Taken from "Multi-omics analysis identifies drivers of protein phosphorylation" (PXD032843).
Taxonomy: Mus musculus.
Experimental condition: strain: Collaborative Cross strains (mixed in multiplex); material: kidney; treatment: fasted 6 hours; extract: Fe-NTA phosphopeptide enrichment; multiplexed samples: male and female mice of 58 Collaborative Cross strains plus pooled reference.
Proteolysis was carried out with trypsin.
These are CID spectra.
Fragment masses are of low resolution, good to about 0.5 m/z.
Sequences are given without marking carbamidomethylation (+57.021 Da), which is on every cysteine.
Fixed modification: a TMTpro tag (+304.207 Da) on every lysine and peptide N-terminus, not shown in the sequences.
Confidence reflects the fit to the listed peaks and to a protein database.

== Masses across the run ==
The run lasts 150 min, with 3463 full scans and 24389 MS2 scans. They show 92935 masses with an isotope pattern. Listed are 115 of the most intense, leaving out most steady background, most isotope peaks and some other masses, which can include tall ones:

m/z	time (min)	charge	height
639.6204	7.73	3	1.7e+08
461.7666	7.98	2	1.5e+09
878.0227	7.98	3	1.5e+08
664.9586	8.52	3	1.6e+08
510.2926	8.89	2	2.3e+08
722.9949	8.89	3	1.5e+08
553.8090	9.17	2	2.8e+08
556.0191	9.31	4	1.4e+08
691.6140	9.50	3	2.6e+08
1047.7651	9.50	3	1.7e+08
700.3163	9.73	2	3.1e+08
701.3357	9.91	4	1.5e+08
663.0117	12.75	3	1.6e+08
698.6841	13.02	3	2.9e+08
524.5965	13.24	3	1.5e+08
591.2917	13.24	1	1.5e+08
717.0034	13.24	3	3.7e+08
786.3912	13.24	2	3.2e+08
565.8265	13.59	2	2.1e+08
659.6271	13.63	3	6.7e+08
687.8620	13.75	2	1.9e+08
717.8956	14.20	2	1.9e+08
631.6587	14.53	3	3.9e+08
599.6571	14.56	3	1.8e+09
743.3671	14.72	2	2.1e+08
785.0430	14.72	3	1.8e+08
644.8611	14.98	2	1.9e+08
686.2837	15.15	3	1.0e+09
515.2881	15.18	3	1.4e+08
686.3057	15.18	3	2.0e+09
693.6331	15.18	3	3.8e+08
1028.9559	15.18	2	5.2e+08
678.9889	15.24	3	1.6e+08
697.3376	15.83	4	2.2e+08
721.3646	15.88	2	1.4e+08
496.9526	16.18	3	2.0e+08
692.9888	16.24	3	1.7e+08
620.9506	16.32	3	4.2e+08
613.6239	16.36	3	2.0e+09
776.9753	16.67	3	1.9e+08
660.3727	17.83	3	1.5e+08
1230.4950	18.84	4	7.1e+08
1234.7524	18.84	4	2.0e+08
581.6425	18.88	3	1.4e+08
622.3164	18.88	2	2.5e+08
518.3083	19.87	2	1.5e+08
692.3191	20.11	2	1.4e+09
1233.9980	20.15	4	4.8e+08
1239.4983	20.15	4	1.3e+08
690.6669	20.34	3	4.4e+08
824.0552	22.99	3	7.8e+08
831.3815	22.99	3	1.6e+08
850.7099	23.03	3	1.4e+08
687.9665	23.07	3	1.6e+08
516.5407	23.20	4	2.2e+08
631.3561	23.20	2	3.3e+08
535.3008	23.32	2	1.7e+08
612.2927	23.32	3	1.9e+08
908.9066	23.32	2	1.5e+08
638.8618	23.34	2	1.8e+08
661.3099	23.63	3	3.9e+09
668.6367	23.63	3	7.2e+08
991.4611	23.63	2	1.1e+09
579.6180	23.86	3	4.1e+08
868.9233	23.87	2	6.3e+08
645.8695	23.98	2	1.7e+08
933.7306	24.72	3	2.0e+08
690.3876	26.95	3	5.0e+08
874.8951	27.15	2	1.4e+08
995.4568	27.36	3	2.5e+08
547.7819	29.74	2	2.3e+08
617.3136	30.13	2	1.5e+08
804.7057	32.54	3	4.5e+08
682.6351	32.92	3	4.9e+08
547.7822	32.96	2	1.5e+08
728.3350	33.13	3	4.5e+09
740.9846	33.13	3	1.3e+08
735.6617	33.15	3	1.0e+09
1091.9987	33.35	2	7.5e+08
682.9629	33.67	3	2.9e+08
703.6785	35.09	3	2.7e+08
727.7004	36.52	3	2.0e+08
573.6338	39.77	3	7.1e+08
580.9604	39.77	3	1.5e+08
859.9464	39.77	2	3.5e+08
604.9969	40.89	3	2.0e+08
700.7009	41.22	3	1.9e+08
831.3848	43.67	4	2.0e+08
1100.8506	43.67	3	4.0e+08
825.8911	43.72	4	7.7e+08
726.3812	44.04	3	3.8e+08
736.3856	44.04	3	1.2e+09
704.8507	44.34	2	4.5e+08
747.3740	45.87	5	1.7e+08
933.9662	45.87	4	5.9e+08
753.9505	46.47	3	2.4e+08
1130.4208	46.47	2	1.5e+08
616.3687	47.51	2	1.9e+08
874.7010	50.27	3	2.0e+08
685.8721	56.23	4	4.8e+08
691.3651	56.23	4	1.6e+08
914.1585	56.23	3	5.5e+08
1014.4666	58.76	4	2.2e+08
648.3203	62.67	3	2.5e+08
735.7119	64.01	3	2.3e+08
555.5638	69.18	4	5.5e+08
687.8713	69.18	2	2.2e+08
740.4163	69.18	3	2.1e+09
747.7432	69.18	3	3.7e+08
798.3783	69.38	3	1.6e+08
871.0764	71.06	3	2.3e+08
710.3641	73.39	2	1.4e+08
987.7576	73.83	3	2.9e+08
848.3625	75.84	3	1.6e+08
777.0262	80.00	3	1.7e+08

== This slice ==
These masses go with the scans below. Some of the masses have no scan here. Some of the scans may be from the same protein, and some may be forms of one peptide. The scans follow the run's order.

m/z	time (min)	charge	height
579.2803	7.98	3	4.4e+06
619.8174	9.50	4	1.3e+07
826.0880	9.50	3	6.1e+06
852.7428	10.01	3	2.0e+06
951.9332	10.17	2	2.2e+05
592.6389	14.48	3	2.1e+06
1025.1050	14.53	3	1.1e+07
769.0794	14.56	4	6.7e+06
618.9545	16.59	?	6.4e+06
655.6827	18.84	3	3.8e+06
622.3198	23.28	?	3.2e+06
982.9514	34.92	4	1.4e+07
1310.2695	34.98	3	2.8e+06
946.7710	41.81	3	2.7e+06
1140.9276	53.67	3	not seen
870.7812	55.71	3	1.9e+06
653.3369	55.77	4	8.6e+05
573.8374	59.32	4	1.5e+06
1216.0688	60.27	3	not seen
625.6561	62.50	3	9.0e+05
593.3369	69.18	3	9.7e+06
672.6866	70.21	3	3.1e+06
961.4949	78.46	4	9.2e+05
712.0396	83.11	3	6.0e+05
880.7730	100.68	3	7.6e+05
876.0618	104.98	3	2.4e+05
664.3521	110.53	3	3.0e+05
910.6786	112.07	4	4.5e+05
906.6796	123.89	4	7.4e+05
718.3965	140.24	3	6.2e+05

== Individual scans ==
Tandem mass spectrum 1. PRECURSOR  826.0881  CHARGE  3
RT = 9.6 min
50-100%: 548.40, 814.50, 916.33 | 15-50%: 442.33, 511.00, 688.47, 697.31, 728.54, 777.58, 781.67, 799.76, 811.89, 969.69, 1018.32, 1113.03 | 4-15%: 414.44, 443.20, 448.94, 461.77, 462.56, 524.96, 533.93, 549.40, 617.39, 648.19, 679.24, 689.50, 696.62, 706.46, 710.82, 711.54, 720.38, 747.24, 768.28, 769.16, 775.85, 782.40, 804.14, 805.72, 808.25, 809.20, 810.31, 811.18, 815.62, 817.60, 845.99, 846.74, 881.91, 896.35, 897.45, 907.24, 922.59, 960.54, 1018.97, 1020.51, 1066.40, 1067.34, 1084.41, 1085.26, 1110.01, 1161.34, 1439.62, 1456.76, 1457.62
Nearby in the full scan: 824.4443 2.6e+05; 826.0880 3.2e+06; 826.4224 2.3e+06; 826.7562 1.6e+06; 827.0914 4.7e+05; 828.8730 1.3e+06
Marked peaks:
- y2 +PK, 548.40
- y6, 1020.51
- y6^2, 511.00
- y10^2, 696.62
- y16^2, 969.69
- y17^2 +P, 1018.32
- b1 +H, 442.33
- b6, 896.35
- b6^2, 448.94
- b8 +ST, 1084.41
- b12, 1456.76
- b13^2 +P, 777.58
- y3-H3PO4, 617.39
- y4-H3PO4, 688.47
- y6-H3PO4, 922.59
- y6-H3PO4^2, 461.77
- y16-H2O^2, 960.54
- b16-H3PO4^2, 916.33
- a1, 414.44
- y9^2 or y10-H3PO4^2, 648.19
- b1 isotope, 443.20
- y2 isotope, 549.40
- y4-H3PO4 isotope, 689.50
- b6 isotope, 897.45
- b8 isotope, 1085.26
Best hit: HPASAQSTPSSTPHAS(+79.97)PK - 0.99

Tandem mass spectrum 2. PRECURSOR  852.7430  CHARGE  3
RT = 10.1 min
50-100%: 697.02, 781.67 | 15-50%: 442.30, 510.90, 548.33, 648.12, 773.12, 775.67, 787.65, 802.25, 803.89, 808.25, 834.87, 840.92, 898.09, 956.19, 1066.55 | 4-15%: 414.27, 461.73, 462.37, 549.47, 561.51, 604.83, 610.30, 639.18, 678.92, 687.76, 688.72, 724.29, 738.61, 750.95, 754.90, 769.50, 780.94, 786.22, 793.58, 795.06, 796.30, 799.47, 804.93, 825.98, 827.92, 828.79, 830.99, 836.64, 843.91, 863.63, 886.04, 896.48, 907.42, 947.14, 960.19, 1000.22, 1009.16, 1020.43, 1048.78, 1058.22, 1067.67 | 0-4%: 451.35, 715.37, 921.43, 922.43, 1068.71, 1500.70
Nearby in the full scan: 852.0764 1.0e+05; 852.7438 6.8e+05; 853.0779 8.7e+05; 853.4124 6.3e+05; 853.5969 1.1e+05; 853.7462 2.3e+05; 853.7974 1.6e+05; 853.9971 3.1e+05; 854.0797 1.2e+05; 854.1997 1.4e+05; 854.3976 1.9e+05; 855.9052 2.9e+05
Compared with scan 1, this peptide measures about 79.96 Da heavier. Recurring here: scan 1's b1, b6, y2, y6 and y6^2. Moved by the same mass, divided by the ion's charge: scan 1's y17^2 to 1058.22.
Marked peaks:
- y1 +K, 451.35
- y2 +P, 548.33
- y3 +S(+79.97), 715.37
- y4 +A, 786.22
- y6 +PH, 1020.43
- y6^2, 510.90
- y7^2 +T, 561.51
- y8^2 +S, 604.83
- y11^2 +TPS(+79.97), 787.65
- y12^2 +S, 830.99
- y17^2, 1058.22
- b1 +H, 442.30
- b3 +PA, 610.30
- b6 +SAQ, 896.48
- y6-H3PO4^2, 461.73
- y10-H3PO4^2, 687.76
- y11-H3PO4^2, 738.61
- b8-H2O, 1066.55
- b13-H2O^2, 808.25
- b16-H3PO4^2, 956.19
- a1, 414.27
- y17-H3PO4^2 or y16^2, 1009.16
- y2 isotope, 549.47
- b8-H2O isotope, 1067.67
Best hit: HPASAQSTPS(+79.97)STPHAS(+79.97)PK - 0.50; or HPASAQST(+79.97)PSSTPHAS(+79.97)PK - 0.25; or HPASAQSTPSST(+79.97)PHAS(+79.97)PK - 0.10; or HPASAQSTPSS(+79.97)TPHAS(+79.97)PK - 0.05

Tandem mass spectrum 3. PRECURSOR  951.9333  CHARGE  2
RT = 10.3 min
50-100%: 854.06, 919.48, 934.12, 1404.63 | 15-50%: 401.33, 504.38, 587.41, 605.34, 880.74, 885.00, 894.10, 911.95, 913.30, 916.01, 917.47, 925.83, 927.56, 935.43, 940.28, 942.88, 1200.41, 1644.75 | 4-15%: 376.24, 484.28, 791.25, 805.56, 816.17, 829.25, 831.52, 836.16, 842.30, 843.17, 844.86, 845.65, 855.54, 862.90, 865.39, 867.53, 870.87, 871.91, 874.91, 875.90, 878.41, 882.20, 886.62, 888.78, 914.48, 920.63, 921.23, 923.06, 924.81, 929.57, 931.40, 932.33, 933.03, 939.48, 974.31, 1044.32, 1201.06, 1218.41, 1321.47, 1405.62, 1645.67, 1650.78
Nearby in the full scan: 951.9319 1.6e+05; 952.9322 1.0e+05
Marked peaks:
- y3 +PER, 401.33
- b1 +A, 376.24
- b2 +Q, 504.38
- b3 +T, 605.34
- b5 +PE, 831.52
- y4-H3PO4, 484.28
- y9-H3PO4, 974.31
- y11-H3PO4, 1200.41
- b3-H2O, 587.41
- b11-H3PO4, 1404.63
- p-H2O^2, 942.88
- b11-H3PO4 isotope, 1405.62
Best hit: AQTPESCGSVT(+79.97)PER - 0.85; or AQTPES(+79.97)CGSVTPER - 0.10

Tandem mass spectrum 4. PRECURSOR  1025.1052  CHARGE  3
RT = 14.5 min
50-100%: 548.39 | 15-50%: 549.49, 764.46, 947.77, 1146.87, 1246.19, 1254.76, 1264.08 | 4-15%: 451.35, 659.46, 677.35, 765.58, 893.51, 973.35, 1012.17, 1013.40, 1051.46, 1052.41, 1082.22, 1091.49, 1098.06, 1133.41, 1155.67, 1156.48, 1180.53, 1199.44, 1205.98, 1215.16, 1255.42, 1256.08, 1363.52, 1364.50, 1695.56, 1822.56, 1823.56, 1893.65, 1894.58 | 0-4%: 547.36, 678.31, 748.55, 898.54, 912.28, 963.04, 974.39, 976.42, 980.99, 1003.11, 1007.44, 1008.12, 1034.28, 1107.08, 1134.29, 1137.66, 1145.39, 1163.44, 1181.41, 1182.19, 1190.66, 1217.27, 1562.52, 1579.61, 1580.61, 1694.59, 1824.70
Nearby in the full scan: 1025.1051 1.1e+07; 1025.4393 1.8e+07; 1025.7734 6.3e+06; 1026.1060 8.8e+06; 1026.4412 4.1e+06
Marked peaks:
- y1 +K, 451.35
- y2 +P, 548.39
- y3 +E, 677.35
- y4 +S, 764.46
- y5 +E, 893.51
- b5, 973.35
- b6 +C, 1133.41
- b8 +TE, 1363.52
- b10 +DT, 1579.61
- b11 +D, 1694.59
- b12 +Q, 1822.56
- b13 +A, 1893.65
- b13^2, 947.77
- b17^2, 1155.67
- y3-H2O, 659.46
- b10-NH3, 1562.52
- b13-H3PO4^2, 898.54
- b14-H3PO4^2, 963.04
- b17-H2O^2, 1146.87
- y16^2 or y7, 1051.46
- y19-H2O^2 or b19-H2O^2, 1254.76
- y2 isotope, 549.49
- y3 isotope, 678.31
- y4 isotope, 765.58
- b5 isotope, 974.39
- b6 isotope, 1134.29
- b8 isotope, 1364.50
- b10 isotope, 1580.61
- b11 isotope, 1695.56
Best hit: NES(+79.97)EECTEDTDQAEGTESEPK - 0.98

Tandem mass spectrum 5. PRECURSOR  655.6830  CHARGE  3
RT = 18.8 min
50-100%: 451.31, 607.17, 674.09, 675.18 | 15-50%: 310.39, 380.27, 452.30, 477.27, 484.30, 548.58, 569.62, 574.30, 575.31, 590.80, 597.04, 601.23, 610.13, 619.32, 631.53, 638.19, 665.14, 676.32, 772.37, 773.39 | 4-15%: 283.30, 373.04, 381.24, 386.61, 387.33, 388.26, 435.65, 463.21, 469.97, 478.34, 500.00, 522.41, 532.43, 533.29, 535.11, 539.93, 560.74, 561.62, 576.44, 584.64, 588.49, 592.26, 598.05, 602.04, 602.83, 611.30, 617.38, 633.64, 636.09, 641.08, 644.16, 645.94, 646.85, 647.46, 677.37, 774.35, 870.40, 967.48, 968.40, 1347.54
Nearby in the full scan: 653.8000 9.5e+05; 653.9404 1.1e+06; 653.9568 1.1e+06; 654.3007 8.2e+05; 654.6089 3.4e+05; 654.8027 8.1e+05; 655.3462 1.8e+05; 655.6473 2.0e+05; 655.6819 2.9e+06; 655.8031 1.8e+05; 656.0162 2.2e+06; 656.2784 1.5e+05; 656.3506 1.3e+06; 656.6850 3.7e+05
Marked peaks:
- y1 +K, 451.31
- y2 +A, 522.41
- y3 +P, 619.32
- y3^2, 310.39
- y7^2, 500.00
- y8^2 +P, 548.58
- y9^2 +P, 597.04
- y10^2 +T, 647.46
- b5, 870.40
- b6 +P, 967.48
- b9^2 +PPG, 610.13
- b10^2 +Q, 674.09
- b3-H3PO4, 574.30
- b5-H3PO4, 772.37
- b8-H3PO4^2, 532.43
- b9-H3PO4^2, 560.74
- a3, 644.16
- b6-H3PO4^2 or b5^2, 435.65
- y1 isotope, 452.30
- b6 isotope, 968.40
Best hit: T(+79.97)EGTPPPPGQPAK - 0.65; or TEGT(+79.97)PPPPGQPAK - 0.35

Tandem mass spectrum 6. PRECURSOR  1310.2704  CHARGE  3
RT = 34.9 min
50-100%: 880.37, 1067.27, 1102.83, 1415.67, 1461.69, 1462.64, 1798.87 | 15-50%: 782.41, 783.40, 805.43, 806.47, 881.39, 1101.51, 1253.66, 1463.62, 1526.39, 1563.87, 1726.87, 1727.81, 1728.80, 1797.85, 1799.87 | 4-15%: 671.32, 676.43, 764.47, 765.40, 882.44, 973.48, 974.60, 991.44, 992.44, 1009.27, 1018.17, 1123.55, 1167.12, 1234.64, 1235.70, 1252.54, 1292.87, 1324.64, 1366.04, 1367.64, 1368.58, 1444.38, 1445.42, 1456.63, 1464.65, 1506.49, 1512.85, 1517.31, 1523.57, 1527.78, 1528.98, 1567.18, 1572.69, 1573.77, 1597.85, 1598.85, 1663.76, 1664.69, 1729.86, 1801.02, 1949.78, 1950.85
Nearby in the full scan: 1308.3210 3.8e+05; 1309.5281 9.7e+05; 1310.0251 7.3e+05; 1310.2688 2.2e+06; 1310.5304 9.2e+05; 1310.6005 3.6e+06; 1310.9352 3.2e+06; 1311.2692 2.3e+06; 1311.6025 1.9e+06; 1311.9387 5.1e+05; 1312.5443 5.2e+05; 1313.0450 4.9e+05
Marked peaks:
- y8, 880.37
- y13, 1461.69
- y19^2, 1018.17
- b4, 676.43
- b5 +E, 805.43
- b7 +PA, 973.48
- b8 +Q, 1101.51
- b13, 1597.85
- b14 +E, 1726.87
- b15 +A, 1797.85
- b22^2, 1234.64
- y8-H3PO4, 782.41
- y9-H2O, 991.44
- y9-NH3, 992.44
- y14-NH3, 1572.69
- y25-H3PO4^2, 1252.54
- y9 or y19-H2O^2, 1009.27
- b5 isotope, 806.47
- y8 isotope, 881.39
- y13 isotope, 1462.64
Best hit: DGQAEPAQPEQAAEAPAESSAQPNQLEPGASS(+79.97)PER - 0.70; or DGQAEPAQPEQAAEAPAESSAQPNQLEPGAS(+79.97)SPER - 0.20

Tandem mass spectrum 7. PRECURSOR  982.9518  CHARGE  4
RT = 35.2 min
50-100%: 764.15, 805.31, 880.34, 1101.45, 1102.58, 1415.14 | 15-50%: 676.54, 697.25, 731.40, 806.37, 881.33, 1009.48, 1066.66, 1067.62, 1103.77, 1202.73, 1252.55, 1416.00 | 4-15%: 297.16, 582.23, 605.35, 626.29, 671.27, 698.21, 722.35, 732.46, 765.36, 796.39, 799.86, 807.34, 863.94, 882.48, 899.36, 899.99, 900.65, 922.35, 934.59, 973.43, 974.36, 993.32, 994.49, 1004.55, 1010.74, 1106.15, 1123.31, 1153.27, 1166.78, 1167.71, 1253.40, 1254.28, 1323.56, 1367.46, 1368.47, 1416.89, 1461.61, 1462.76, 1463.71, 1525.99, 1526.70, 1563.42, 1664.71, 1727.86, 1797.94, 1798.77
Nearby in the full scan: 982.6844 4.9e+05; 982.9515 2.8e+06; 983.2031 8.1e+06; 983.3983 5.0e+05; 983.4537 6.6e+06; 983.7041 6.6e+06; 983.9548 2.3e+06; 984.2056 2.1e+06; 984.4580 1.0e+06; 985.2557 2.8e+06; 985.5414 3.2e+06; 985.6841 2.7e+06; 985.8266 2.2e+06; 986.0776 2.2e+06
Marked peaks:
- y8, 880.34
- y9 +E, 1009.48
- y13, 1461.61
- y13^2, 731.40
- y20^2, 1066.66
- y22^2 +EA, 1166.78
- b3 +DGQ, 605.35
- b4 +A, 676.54
- b5 +E, 805.31
- b7 +PA, 973.43
- b8 +Q, 1101.45
- b12, 1526.70
- b12^2, 764.15
- b14^2 +AE, 863.94
- b15 +A, 1797.94
- y23-H3PO4^2, 1153.27
- y25-H3PO4^2, 1252.55
- b5 isotope, 806.37
- y8 isotope, 881.33
- b8 isotope, 1102.58
- y13 isotope, 1462.76
- b15 isotope, 1798.77
Best hit: DGQAEPAQPEQAAEAPAESSAQPNQLEPGASS(+79.97)PER - 0.70; or DGQAEPAQPEQAAEAPAESSAQPNQLEPGAS(+79.97)SPER - 0.15

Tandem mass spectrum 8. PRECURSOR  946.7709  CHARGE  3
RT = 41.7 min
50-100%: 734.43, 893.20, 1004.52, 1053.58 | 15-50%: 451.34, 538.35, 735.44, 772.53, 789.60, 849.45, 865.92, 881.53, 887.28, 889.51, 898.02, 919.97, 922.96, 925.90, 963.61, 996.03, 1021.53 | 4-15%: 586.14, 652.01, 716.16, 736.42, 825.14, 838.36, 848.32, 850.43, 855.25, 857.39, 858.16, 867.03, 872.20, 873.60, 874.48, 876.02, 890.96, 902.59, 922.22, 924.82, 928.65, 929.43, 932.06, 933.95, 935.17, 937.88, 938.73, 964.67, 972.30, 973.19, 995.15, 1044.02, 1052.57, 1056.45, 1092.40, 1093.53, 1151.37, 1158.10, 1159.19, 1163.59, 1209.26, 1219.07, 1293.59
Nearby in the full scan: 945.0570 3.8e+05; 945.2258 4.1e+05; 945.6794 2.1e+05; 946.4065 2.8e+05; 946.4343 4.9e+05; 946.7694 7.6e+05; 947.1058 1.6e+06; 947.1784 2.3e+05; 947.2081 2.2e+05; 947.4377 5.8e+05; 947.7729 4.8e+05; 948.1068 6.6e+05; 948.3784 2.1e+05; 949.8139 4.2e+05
Marked peaks:
- y1 +K, 451.34
- y2 +S, 538.35
- y4 +PV, 734.43
- y5 +D, 849.45
- y6 +N, 963.61
- y8 +AE, 1163.59
- b11^2, 838.36
- y9-NH3, 1293.59
- b7-H3PO4, 1056.45
- b8-H3PO4^2, 586.14
- b10-H3PO4^2, 716.16
- b12-H3PO4^2, 825.14
- b13-H3PO4^2, 889.51
- b15-H2O^2, 1044.02
- b16-H3PO4^2, 1052.57
- b11-H3PO4^2 or b4, 789.60
- y4 isotope, 735.44
- y5 isotope, 850.43
- y6 isotope, 964.67
Best hit: AVS(+79.97)M(+15.99)HEVNMEM(+15.99)AENDPVSK - 0.45; or AVS(+79.97)M(+15.99)HEVNM(+15.99)EMAENDPVSK - 0.35; or AVS(+79.97)MHEVNM(+15.99)EM(+15.99)AENDPVSK - 0.20

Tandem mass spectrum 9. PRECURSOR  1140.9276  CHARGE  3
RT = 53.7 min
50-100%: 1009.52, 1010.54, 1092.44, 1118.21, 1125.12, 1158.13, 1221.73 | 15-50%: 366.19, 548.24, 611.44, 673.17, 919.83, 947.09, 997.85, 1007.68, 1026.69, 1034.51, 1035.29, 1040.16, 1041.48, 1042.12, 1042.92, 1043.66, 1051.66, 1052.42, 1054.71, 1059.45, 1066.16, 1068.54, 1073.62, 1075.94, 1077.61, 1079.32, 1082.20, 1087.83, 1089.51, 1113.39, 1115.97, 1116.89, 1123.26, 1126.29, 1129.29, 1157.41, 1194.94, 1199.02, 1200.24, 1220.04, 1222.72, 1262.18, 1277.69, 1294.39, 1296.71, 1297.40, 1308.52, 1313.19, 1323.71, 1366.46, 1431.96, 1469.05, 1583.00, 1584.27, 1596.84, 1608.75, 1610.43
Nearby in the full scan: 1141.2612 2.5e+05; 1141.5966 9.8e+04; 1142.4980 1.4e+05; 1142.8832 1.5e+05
Marked peaks:
- y9, 1009.52
- b2 +QD, 548.24
- b6, 1221.73
- b6^2, 611.44
- b16^2, 1059.45
- b17^2 +Q, 1123.26
- b18-H3PO4^2, 1157.41
- y21-H3PO4^2 or y20^2, 1051.66
- y9 isotope, 1010.54
- b6 isotope, 1222.72
Best hit: QDAIGKPPPSSTSAGNQS(+79.97)PPETPVLTR - 0.40; or QDAIGKPPPSSTSAGNQSPPET(+79.97)PVLTR - 0.10; or other - 0.50

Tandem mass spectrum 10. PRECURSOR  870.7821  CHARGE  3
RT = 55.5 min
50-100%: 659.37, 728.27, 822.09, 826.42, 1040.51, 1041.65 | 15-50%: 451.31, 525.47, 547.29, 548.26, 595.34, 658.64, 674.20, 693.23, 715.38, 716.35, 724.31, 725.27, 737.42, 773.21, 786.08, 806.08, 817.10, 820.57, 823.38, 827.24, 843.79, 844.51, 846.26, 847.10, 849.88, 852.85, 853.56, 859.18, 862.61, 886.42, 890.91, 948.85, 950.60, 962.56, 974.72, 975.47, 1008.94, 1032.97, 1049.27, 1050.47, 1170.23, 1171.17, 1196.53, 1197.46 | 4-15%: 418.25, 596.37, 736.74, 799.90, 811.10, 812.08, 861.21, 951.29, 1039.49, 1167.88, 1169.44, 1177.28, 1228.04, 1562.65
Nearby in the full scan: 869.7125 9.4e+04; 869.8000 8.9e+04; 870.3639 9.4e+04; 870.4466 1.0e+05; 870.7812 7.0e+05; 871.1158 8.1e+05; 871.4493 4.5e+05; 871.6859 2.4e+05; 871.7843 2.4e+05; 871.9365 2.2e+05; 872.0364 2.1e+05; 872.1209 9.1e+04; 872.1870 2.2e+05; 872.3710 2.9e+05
Marked peaks:
- y1 +K, 451.31
- y3 +GS, 595.34
- y4 +E, 724.31
- y6 +TH, 962.56
- y7^2 +S, 525.47
- y10^2 +PAV, 658.64
- y12^2 +SS(+79.97), 786.08
- y13^2 +D, 843.79
- y15^2 +PL, 948.85
- y17^2 +PA, 1032.97
- b1 +L, 418.25
- b2 +E, 547.29
- b4 +PA, 715.38
- b7 +PLD, 1040.51
- b16^2, 1008.94
- y14-H2O^2, 890.91
- b9-H3PO4, 1196.53
- b14-H3PO4^2, 826.42
- b2 isotope, 548.26
- y3 isotope, 596.37
- b4 isotope, 716.35
- y4 isotope, 725.27
Best hit: LEPAPLDSS(+79.97)PAVSTHEGSK - 0.90; or LEPAPLDS(+79.97)SPAVSTHEGSK - 0.05

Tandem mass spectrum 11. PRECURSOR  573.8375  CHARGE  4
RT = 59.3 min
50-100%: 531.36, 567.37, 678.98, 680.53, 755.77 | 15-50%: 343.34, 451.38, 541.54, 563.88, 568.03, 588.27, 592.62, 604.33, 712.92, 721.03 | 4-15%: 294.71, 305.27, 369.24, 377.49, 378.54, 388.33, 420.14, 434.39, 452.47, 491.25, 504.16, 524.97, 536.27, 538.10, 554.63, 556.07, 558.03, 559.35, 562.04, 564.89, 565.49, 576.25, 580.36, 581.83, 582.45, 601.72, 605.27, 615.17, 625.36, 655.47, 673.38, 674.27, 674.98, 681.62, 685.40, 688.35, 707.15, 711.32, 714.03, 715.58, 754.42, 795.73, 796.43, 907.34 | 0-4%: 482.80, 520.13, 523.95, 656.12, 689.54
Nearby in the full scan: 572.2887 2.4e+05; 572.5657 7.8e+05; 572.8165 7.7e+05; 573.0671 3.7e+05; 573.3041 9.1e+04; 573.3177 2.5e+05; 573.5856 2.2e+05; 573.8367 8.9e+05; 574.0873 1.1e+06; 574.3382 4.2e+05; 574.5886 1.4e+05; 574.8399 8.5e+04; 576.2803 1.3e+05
Marked peaks:
- y1 +K, 451.38
- y2 +H, 588.27
- y3 +P, 685.40
- y3^2, 343.34
- y7^2, 580.36
- y8^2 +K, 796.43
- y9^3 +P, 563.88
- y11^3 +AI, 625.36
- b1 +D, 420.14
- b2 +A, 491.25
- b3 +I, 604.33
- b5^2 +PK, 567.37
- b8^2 +PPL, 721.03
- y4-H3PO4, 754.42
- y6-H3PO4^2, 482.80
- b9-H3PO4^2, 755.77
- a3, 576.25
- y1 isotope, 452.47
- b3 isotope, 605.27
Best hit: DAIPKPPLS(+79.97)PHK - 0.99

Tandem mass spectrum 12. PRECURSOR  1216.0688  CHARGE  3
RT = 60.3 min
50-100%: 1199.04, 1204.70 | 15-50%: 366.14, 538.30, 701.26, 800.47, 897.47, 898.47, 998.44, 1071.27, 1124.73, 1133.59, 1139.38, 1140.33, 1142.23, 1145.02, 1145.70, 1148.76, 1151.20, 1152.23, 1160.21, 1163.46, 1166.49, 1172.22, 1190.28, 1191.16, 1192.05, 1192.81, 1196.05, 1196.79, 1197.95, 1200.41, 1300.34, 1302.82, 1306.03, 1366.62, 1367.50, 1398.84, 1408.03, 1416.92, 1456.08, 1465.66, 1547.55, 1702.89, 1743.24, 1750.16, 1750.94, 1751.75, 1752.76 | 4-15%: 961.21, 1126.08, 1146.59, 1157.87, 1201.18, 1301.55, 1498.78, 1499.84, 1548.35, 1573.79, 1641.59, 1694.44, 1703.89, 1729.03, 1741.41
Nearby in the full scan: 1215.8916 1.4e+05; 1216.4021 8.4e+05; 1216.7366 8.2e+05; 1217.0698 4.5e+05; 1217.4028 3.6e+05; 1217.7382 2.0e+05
Marked peaks: none
Best hit: none found

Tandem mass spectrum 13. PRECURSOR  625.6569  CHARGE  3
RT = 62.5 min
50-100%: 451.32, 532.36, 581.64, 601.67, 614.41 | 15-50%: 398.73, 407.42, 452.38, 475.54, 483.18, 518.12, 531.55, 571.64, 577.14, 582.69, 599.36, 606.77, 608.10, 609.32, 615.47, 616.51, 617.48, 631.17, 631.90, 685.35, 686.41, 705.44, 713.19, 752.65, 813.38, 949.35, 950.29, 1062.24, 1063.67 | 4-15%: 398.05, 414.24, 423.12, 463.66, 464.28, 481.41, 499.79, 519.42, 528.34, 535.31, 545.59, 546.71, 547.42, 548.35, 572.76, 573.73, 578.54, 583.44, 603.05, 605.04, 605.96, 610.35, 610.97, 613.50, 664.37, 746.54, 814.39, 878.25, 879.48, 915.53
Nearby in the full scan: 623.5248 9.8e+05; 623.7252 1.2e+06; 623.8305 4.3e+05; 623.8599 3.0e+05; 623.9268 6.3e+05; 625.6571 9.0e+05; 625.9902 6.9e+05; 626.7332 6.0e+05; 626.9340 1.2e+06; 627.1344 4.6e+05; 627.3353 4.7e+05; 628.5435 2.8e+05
Marked peaks:
- y1 +K, 451.32
- y2 +Y, 614.41
- y3 +A, 685.35
- y4 +Q, 813.38
- y4^2, 407.42
- y8^2, 601.67
- b5, 878.25
- b6 +A, 949.35
- b7^2 +I, 531.55
- b10^2 or b4-H2O, 713.19
- y1 isotope, 452.38
- y2 isotope, 615.47
- y4 isotope, 814.39
Best hit: SDS(+79.97)GFAIQAYK - 0.75; or S(+79.97)DSGFAIQAYK - 0.25

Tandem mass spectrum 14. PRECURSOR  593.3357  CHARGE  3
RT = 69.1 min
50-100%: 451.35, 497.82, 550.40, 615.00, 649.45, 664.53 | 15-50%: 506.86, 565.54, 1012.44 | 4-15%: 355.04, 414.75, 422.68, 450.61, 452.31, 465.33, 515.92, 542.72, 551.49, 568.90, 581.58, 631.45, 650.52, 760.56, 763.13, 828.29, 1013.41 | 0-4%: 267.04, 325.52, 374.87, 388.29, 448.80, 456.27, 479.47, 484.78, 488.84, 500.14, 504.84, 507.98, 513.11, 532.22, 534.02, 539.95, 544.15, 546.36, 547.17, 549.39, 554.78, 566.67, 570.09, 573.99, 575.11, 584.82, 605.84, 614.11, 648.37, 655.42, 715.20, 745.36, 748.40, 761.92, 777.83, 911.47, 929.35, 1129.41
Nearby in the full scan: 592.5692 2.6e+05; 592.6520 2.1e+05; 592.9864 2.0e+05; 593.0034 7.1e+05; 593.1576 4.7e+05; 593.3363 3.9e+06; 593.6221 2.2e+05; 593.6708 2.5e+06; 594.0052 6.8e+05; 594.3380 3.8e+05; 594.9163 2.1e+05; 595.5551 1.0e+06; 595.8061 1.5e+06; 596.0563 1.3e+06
Marked peaks:
- y1 +K, 451.35
- y2 +V, 550.40
- y3 +V, 649.45
- b4, 715.20
- b5 +L, 828.29
- b5^2, 414.75
- b6 +T, 929.35
- b6^2, 465.33
- b7^2 +T, 515.92
- b8 +V, 1129.41
- b8^2, 565.54
- b9^2 +V, 615.00
- b10^2 +V, 664.53
- y3-H2O, 631.45
- b3-H3PO4, 546.36
- b6-H2O, 911.47
- b6-H2O^2, 456.27
- b7-H2O, 1012.44
- b7-H2O^2, 506.86
- b9-H2O^2, 605.84
- y1 isotope, 452.31
- y2 isotope, 551.49
- y3 isotope, 650.52
- b7-H2O isotope, 1013.41
Best hit: S(+79.97)GDALTTVVVK - 0.99

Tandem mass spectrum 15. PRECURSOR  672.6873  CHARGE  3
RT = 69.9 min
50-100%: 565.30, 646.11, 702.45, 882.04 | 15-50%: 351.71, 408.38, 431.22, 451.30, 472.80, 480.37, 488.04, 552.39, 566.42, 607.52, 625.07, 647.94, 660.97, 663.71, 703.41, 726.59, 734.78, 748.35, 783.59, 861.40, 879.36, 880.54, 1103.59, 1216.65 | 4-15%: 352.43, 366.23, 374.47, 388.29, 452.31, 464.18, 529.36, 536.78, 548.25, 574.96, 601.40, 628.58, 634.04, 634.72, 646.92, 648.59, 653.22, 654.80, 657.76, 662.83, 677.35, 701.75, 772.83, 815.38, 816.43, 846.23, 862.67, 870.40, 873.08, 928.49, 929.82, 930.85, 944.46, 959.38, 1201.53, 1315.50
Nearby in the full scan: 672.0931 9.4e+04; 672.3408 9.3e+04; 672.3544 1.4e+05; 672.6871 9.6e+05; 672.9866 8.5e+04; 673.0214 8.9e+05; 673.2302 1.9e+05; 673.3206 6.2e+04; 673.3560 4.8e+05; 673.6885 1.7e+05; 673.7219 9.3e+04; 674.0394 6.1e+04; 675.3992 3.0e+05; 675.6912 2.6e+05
Marked peaks:
- y1 +K, 451.30
- y2 +N, 565.30
- y3 +H, 702.45
- y3^2, 351.71
- y4 +L, 815.38
- y4^2, 408.38
- y5 +E, 944.46
- y5^2, 472.80
- y6^2 +I, 529.36
- y10^2, 772.83
- b4, 846.23
- b5 +L, 959.38
- b5^2, 480.37
- b6^2 +I, 536.78
- b7 +E, 1201.53
- b7^2, 601.40
- b8^2 +L, 657.76
- b9^2 +H, 726.59
- b10^2 +N, 783.59
- y2-NH3, 548.25
- b4-H3PO4, 748.35
- b5-H3PO4, 861.40
- b5-H3PO4^2, 431.22
- b6-H3PO4^2, 488.04
- b7-H3PO4, 1103.59
- b7-H3PO4^2, 552.39
- b8-H3PO4, 1216.65
- b9-H3PO4^2, 677.35
- b10-H3PO4^2, 734.78
- y1 isotope, 452.31
- y2 isotope, 566.42
- y3 isotope, 703.41
- y4 isotope, 816.43
Best hit: S(+79.97)MENLIELHNK - 0.99

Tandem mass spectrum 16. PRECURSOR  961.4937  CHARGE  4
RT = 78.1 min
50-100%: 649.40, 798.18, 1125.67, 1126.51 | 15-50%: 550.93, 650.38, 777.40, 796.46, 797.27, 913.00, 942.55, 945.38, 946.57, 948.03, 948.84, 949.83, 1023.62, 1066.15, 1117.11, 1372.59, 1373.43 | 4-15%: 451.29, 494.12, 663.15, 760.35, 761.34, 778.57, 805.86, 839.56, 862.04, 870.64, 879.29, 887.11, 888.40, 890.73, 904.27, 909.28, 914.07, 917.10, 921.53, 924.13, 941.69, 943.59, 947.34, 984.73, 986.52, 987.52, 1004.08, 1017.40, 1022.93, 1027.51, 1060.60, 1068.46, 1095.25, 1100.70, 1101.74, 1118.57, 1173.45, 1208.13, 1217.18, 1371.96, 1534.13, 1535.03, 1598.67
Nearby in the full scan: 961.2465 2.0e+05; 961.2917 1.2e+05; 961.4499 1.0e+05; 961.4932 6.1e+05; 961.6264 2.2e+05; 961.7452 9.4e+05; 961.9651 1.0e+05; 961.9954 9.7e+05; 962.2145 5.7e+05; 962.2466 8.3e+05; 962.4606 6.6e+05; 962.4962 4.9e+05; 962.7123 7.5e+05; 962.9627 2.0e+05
Marked peaks:
- y1 +K, 451.29
- y3 +PT, 649.40
- y4 +Q, 777.40
- y5 +L, 890.73
- y7 +PL, 1100.70
- y7^2, 550.93
- y24^3, 924.13
- b6, 761.34
- b20^2, 1125.67
- b26^2, 1372.59
- b29^2 +PLL, 1534.13
- y3 isotope, 650.38
- y4 isotope, 778.57
Best hit: GAAAADLLSSS(+79.97)PESQHGGTQPPGGGQPLLQPTK - 0.40; or GAAAADLLSSSPESQHGGT(+79.97)QPPGGGQPLLQPTK - 0.15; or GAAAADLLSS(+79.97)SPESQHGGTQPPGGGQPLLQPTK - 0.10; or GAAAADLLS(+79.97)SSPESQHGGTQPPGGGQPLLQPTK - 0.10; or other - 0.25

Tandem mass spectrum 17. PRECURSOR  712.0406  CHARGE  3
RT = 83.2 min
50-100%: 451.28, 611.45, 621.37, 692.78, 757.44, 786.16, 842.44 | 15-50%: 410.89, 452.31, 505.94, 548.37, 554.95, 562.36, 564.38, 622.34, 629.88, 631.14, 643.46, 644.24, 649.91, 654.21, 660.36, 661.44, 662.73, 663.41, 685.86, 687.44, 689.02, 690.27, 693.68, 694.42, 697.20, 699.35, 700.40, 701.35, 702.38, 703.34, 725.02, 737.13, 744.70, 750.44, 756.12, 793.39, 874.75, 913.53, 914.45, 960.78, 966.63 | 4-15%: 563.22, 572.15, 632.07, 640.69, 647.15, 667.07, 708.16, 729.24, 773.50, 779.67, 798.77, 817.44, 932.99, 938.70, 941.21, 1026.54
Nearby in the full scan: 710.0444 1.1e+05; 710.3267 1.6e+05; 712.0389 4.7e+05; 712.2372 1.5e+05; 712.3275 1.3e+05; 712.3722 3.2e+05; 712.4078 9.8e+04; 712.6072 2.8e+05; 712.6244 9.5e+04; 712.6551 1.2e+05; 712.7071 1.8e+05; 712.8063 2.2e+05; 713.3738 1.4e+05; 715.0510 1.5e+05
Marked peaks:
- y1 +K, 451.28
- y2 +L, 564.38
- y3 +G, 621.37
- y4 +E, 750.44
- y5 +Y, 913.53
- y6 +L, 1026.54
- y8^2 +HE, 647.15
- y9^2 +L, 703.34
- b3 +S(+79.97)QE, 729.24
- b6^2 +LHE, 554.95
- b7^2 +L, 611.45
- b8^2 +Y, 692.78
- b9^2 +E, 757.44
- b10^2 +G, 786.16
- b6-H3PO4^2, 505.94
- b7-H3PO4^2, 562.36
- b10-H3PO4^2, 737.13
- b11-H3PO4^2, 793.39
- b11^2 or b4, 842.44
- y1 isotope, 452.31
- y3 isotope, 622.34
- y5 isotope, 914.45
Best hit: S(+79.97)QELHELYEGLK - 0.99

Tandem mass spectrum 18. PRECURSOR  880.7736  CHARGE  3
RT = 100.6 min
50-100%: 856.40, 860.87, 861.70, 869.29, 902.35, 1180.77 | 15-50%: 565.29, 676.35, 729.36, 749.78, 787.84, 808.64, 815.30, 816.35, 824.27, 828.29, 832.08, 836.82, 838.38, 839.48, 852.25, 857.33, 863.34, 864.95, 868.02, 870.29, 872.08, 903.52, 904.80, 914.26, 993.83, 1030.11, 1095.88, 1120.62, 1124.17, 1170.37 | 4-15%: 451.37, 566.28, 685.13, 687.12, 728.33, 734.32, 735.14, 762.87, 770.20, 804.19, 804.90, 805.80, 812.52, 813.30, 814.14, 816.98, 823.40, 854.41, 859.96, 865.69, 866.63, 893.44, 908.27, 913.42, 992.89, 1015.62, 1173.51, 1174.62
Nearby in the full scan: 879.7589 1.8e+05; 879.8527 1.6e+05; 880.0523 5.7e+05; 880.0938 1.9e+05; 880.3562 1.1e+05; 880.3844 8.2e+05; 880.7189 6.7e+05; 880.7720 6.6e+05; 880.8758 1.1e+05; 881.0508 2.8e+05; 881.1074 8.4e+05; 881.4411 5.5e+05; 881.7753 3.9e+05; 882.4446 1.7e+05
Marked peaks:
- y4, 565.29
- y5 +Y, 728.33
- y6 +S, 815.30
- y7 +S, 902.35
- y8 +I, 1015.62
- y10 +GT, 1173.51
- b5, 838.38
- b11^2, 734.32
- b12^2 +G, 762.87
- b15^2 +TIS, 913.42
- b14-H2O^2, 860.87
- y4 isotope, 566.28
- y6 isotope, 816.35
- b5 isotope, 839.48
- y7 isotope, 903.52
Best hit: LGS(+79.97)PVPSCSVVGTISSYYVQR - 0.75; or LGSPVPSCS(+79.97)VVGTISSYYVQR - 0.10; or other - 0.15

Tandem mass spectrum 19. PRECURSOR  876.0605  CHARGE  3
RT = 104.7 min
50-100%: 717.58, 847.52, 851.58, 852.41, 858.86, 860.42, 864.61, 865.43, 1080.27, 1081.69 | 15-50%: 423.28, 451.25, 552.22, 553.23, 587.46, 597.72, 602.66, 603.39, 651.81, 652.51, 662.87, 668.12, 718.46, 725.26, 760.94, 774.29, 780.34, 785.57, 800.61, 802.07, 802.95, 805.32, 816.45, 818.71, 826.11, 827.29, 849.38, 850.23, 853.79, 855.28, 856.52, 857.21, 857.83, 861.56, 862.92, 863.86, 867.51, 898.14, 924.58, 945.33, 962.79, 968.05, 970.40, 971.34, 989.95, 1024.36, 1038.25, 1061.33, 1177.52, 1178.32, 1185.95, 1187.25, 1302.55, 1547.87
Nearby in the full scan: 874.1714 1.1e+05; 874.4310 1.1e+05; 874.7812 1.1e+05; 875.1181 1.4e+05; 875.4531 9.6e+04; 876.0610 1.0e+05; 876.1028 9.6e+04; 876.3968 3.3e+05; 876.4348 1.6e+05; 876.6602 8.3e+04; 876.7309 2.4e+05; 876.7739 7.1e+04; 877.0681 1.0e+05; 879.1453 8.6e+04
Marked peaks:
- y3 +FTR, 423.28
- y4 +E, 552.22
- y6 +DL, 780.34
- y9 +GNE, 1080.27
- y10^2 +I, 597.72
- y11^2 +M, 662.87
- b6, 945.33
- b8^2 +DL, 587.46
- b9 +E, 1302.55
- b10^2 +M, 717.58
- b11^2 +I, 774.29
- b16^2, 1038.25
- b6-H3PO4, 847.52
- b11-H3PO4^2, 725.26
- b19-H3PO4^2, 1177.52
Best hit: SMS(+79.97)APSDLEMIGNEDLEFTR - 0.60; or S(+79.97)MSAPSDLEMIGNEDLEFTR - 0.25; or SMSAPS(+79.97)DLEMIGNEDLEFTR - 0.10

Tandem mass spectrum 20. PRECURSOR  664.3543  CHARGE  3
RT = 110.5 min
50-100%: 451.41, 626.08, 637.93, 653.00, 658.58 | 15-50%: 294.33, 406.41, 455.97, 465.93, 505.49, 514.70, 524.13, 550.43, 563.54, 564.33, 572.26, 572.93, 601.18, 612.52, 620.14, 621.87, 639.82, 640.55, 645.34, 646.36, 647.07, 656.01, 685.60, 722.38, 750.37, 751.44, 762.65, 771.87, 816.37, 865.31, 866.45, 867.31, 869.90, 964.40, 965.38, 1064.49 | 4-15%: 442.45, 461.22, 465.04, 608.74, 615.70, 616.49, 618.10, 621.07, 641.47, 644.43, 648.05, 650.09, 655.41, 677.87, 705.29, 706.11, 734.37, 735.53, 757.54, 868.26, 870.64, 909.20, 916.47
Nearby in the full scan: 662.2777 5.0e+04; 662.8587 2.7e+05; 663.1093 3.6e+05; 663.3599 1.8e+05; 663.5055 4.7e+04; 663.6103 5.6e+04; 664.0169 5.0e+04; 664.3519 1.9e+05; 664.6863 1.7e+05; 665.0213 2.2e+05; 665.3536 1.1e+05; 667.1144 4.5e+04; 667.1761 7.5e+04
Marked peaks:
- y3 +YWR, 524.13
- y5 +LL, 750.37
- y6 +D, 865.31
- y7 +V, 964.40
- b1 +R, 461.22
- b10^2, 677.87
- b11^2 +L, 734.37
- b13^2 +YW, 909.20
- y10-H3PO4^2, 616.49
- b9-H3PO4^2, 572.26
- b8-H3PO4^2 or b7^2, 514.70
- p-H2O^3, 658.58
- y6 isotope, 866.45
Best hit: RGSGS(+79.97)VVVDLLYWR - 0.85; or RGS(+79.97)GSVVVDLLYWR - 0.10

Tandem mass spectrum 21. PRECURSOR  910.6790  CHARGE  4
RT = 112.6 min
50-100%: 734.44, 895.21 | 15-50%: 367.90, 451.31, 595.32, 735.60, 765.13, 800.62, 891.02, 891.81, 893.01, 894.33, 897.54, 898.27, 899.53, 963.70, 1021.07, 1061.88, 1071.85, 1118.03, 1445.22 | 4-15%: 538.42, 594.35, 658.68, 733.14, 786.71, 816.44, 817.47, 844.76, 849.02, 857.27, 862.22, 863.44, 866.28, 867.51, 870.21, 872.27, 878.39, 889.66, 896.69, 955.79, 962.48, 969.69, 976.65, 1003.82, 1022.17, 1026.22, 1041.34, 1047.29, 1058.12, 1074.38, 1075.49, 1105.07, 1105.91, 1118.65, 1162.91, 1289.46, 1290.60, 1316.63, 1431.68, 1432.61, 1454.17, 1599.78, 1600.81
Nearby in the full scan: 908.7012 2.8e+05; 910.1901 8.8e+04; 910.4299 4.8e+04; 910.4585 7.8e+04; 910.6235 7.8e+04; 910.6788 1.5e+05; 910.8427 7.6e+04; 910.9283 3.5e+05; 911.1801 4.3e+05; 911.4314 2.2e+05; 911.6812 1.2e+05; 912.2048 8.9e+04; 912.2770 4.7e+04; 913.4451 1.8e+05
Marked peaks:
- y1 +K, 451.31
- y3 +PW, 734.44
- y3^2, 367.90
- y15^2, 1021.07
- y17^2 +PA, 1105.07
- y18^2 +D, 1162.91
- b7, 1074.38
- b9 +LE, 1316.63
- b10 +D, 1431.68
- b12 +PA, 1599.78
- b12^2, 800.62
- b13^2 +P, 849.02
- b17^2, 1061.88
- b15-H2O^2, 955.79
- y3 isotope, 735.60
- b7 isotope, 1075.49
- b10 isotope, 1432.61
- b12 isotope, 1600.81
Best hit: AFSYDDALEDPAPMTPPPSDM(+15.99)GS(+79.97)IPWK - 0.45; or AFSYDDALEDPAPM(+15.99)TPPPSDMGS(+79.97)IPWK - 0.25; or AFSYDDALEDPAPM(+15.99)T(+79.97)PPPSDMGSIPWK - 0.15; or AFSYDDALEDPAPM(+15.99)TPPPS(+79.97)DMGSIPWK - 0.05

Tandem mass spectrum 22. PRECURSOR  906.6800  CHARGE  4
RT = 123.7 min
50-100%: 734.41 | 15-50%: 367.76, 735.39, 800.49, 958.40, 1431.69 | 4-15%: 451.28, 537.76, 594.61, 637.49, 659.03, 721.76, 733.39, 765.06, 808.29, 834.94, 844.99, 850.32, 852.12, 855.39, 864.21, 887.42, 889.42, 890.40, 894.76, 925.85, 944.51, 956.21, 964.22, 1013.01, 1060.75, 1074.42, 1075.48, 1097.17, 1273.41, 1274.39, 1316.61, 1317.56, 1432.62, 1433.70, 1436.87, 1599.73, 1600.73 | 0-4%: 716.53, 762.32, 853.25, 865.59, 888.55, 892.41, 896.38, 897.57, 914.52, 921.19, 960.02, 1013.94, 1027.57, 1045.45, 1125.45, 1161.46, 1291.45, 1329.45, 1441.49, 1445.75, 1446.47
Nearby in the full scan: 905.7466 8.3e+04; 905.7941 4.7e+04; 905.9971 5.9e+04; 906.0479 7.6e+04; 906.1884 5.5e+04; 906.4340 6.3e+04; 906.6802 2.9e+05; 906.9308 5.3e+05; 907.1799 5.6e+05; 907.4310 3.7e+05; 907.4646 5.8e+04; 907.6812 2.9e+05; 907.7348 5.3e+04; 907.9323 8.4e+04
Marked peaks:
- y1 +K, 451.28
- y2 +W, 637.49
- y3 +P, 734.41
- y3^2, 367.76
- y15^2, 1013.01
- y17^2 +PA, 1097.17
- b7, 1074.42
- b8^2 +L, 594.61
- b9 +E, 1316.61
- b10 +D, 1431.69
- b11^2 +P, 765.06
- b12 +A, 1599.73
- b12^2, 800.49
- b14^2 +PM, 914.52
- b24-H2O^2, 1436.87
- y3 isotope, 735.39
- b7 isotope, 1075.48
- b9 isotope, 1317.56
- b10 isotope, 1432.62
Best hit: AFSYDDALEDPAPMT(+79.97)PPPSDMGSIPWK - 0.75; or AFSYDDALEDPAPMTPPPSDMGS(+79.97)IPWK - 0.05; or AFSYDDALEDPAPMTPPPS(+79.97)DMGSIPWK - 0.05

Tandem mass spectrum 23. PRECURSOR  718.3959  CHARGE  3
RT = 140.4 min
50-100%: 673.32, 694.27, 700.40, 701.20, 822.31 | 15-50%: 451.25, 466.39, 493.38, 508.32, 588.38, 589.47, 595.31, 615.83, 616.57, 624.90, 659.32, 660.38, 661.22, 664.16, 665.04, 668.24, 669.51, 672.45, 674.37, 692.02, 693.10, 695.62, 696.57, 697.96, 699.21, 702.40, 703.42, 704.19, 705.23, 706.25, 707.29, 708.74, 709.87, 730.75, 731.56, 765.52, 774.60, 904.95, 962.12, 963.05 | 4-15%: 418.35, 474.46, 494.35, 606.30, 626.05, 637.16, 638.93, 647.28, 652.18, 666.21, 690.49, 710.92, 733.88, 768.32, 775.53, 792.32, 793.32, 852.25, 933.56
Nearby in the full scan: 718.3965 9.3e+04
Marked peaks:
- y4, 493.38
- y5 +L, 606.30
- y7 +VS, 792.32
- b9^2, 624.90
- b12^2 +LVS, 774.60
- b14^2 +LF, 904.95
- y5-H2O, 588.38
- b10-H2O^2, 672.45
Best hit: ATDLLLDDSLVSLFGNR - 0.65; or other - 0.35

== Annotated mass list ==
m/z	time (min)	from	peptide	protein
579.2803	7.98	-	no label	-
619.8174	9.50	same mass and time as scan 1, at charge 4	HPASAQSTPSSTPHAS(+79.97)PK	P33monox
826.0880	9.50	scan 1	HPASAQSTPSSTPHAS(+79.97)PK	P33monox
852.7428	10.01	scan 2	HPASAQSTPS(+79.97)STPHAS(+79.97)PK (site uncertain)	P33monox
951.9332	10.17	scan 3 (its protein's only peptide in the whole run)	AQTPESCGSVT(+79.97)PER (site uncertain)	Filip1l (rests on one peptide)
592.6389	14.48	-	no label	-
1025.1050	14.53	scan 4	NES(+79.97)EECTEDTDQAEGTESEPK	Zbtb20
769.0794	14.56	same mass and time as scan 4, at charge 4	NES(+79.97)EECTEDTDQAEGTESEPK	Zbtb20
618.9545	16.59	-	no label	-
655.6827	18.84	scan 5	T(+79.97)EGTPPPPGQPAK (site uncertain)	Hectd4
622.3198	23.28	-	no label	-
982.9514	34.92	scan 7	DGQAEPAQPEQAAEAPAESSAQPNQLEPGASS(+79.97)PER (site uncertain)	Zbtb20
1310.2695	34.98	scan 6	DGQAEPAQPEQAAEAPAESSAQPNQLEPGASS(+79.97)PER (site uncertain)	Zbtb20
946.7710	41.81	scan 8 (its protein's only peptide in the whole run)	AVS(+79.97)M(+15.99)HEVNMEM(+15.99)AENDPVSK (site uncertain)	Slc8a1 (rests on one peptide)
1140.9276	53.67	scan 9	QDAIGKPPPSSTSAGNQS(+79.97)PPETPVLTR (only a guess)	Zmynd8, if the peptide is right
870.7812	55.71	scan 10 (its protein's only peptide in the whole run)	LEPAPLDSS(+79.97)PAVSTHEGSK (site uncertain)	Renbp (rests on one peptide)
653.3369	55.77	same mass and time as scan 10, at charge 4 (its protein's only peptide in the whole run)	LEPAPLDSS(+79.97)PAVSTHEGSK (site uncertain)	Renbp (rests on one peptide)
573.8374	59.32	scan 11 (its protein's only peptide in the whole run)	DAIPKPPLS(+79.97)PHK	Bend5 (rests on one peptide)
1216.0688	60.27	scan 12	no label	-
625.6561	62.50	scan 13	SDS(+79.97)GFAIQAYK (site uncertain)	P33monox
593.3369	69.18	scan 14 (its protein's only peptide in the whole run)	S(+79.97)GDALTTVVVK	Snip1 (rests on one peptide)
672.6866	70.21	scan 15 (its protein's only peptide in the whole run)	S(+79.97)MENLIELHNK	Tulp3 (rests on one peptide)
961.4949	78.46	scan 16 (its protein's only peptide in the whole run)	GAAAADLLSSS(+79.97)PESQHGGTQPPGGGQPLLQPTK (only a guess)	Ptpn23, if the peptide is right (rests on one peptide)
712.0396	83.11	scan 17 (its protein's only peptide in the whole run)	S(+79.97)QELHELYEGLK	Pdxk (rests on one peptide)
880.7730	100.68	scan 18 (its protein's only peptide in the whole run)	LGS(+79.97)PVPSCSVVGTISSYYVQR (site uncertain)	Xylb (rests on one peptide)
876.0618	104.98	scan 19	SMS(+79.97)APSDLEMIGNEDLEFTR (site uncertain)	Hectd4
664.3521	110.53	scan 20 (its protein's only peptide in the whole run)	RGSGS(+79.97)VVVDLLYWR (site uncertain)	Rtn4 (rests on one peptide)
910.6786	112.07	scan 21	AFSYDDALEDPAPMTPPPSDM(+15.99)GS(+79.97)IPWK (site uncertain)	P33monox
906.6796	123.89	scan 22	AFSYDDALEDPAPMT(+79.97)PPPSDMGSIPWK (site uncertain)	P33monox
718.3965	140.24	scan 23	ATDLLLDDSLVSLFGNR (uncertain)	Prdx5, if the peptide is right

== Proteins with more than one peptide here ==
- Scans 1, 2, 13, 21 and 22: 3 peptides of Putative monooxygenase p33MONOX (P33monox, Q9DBN4). These scans cover residues 30-56, 168-185 and 233-243 of its 303 residues.
- Scans 4, 6 and 7: 2 peptides of Zinc finger and BTB domain-containing protein 20 (Zbtb20, Q8K0L9). These scans cover residues 351-371 and 401-435 of its 741 residues.
- Scans 5 and 19: 2 peptides of HECT domain E3 ubiquitin protein ligase 4 (Hectd4, E9Q2E4). These scans cover residues 1528-1547 and 2500-2512 of its 4418 residues.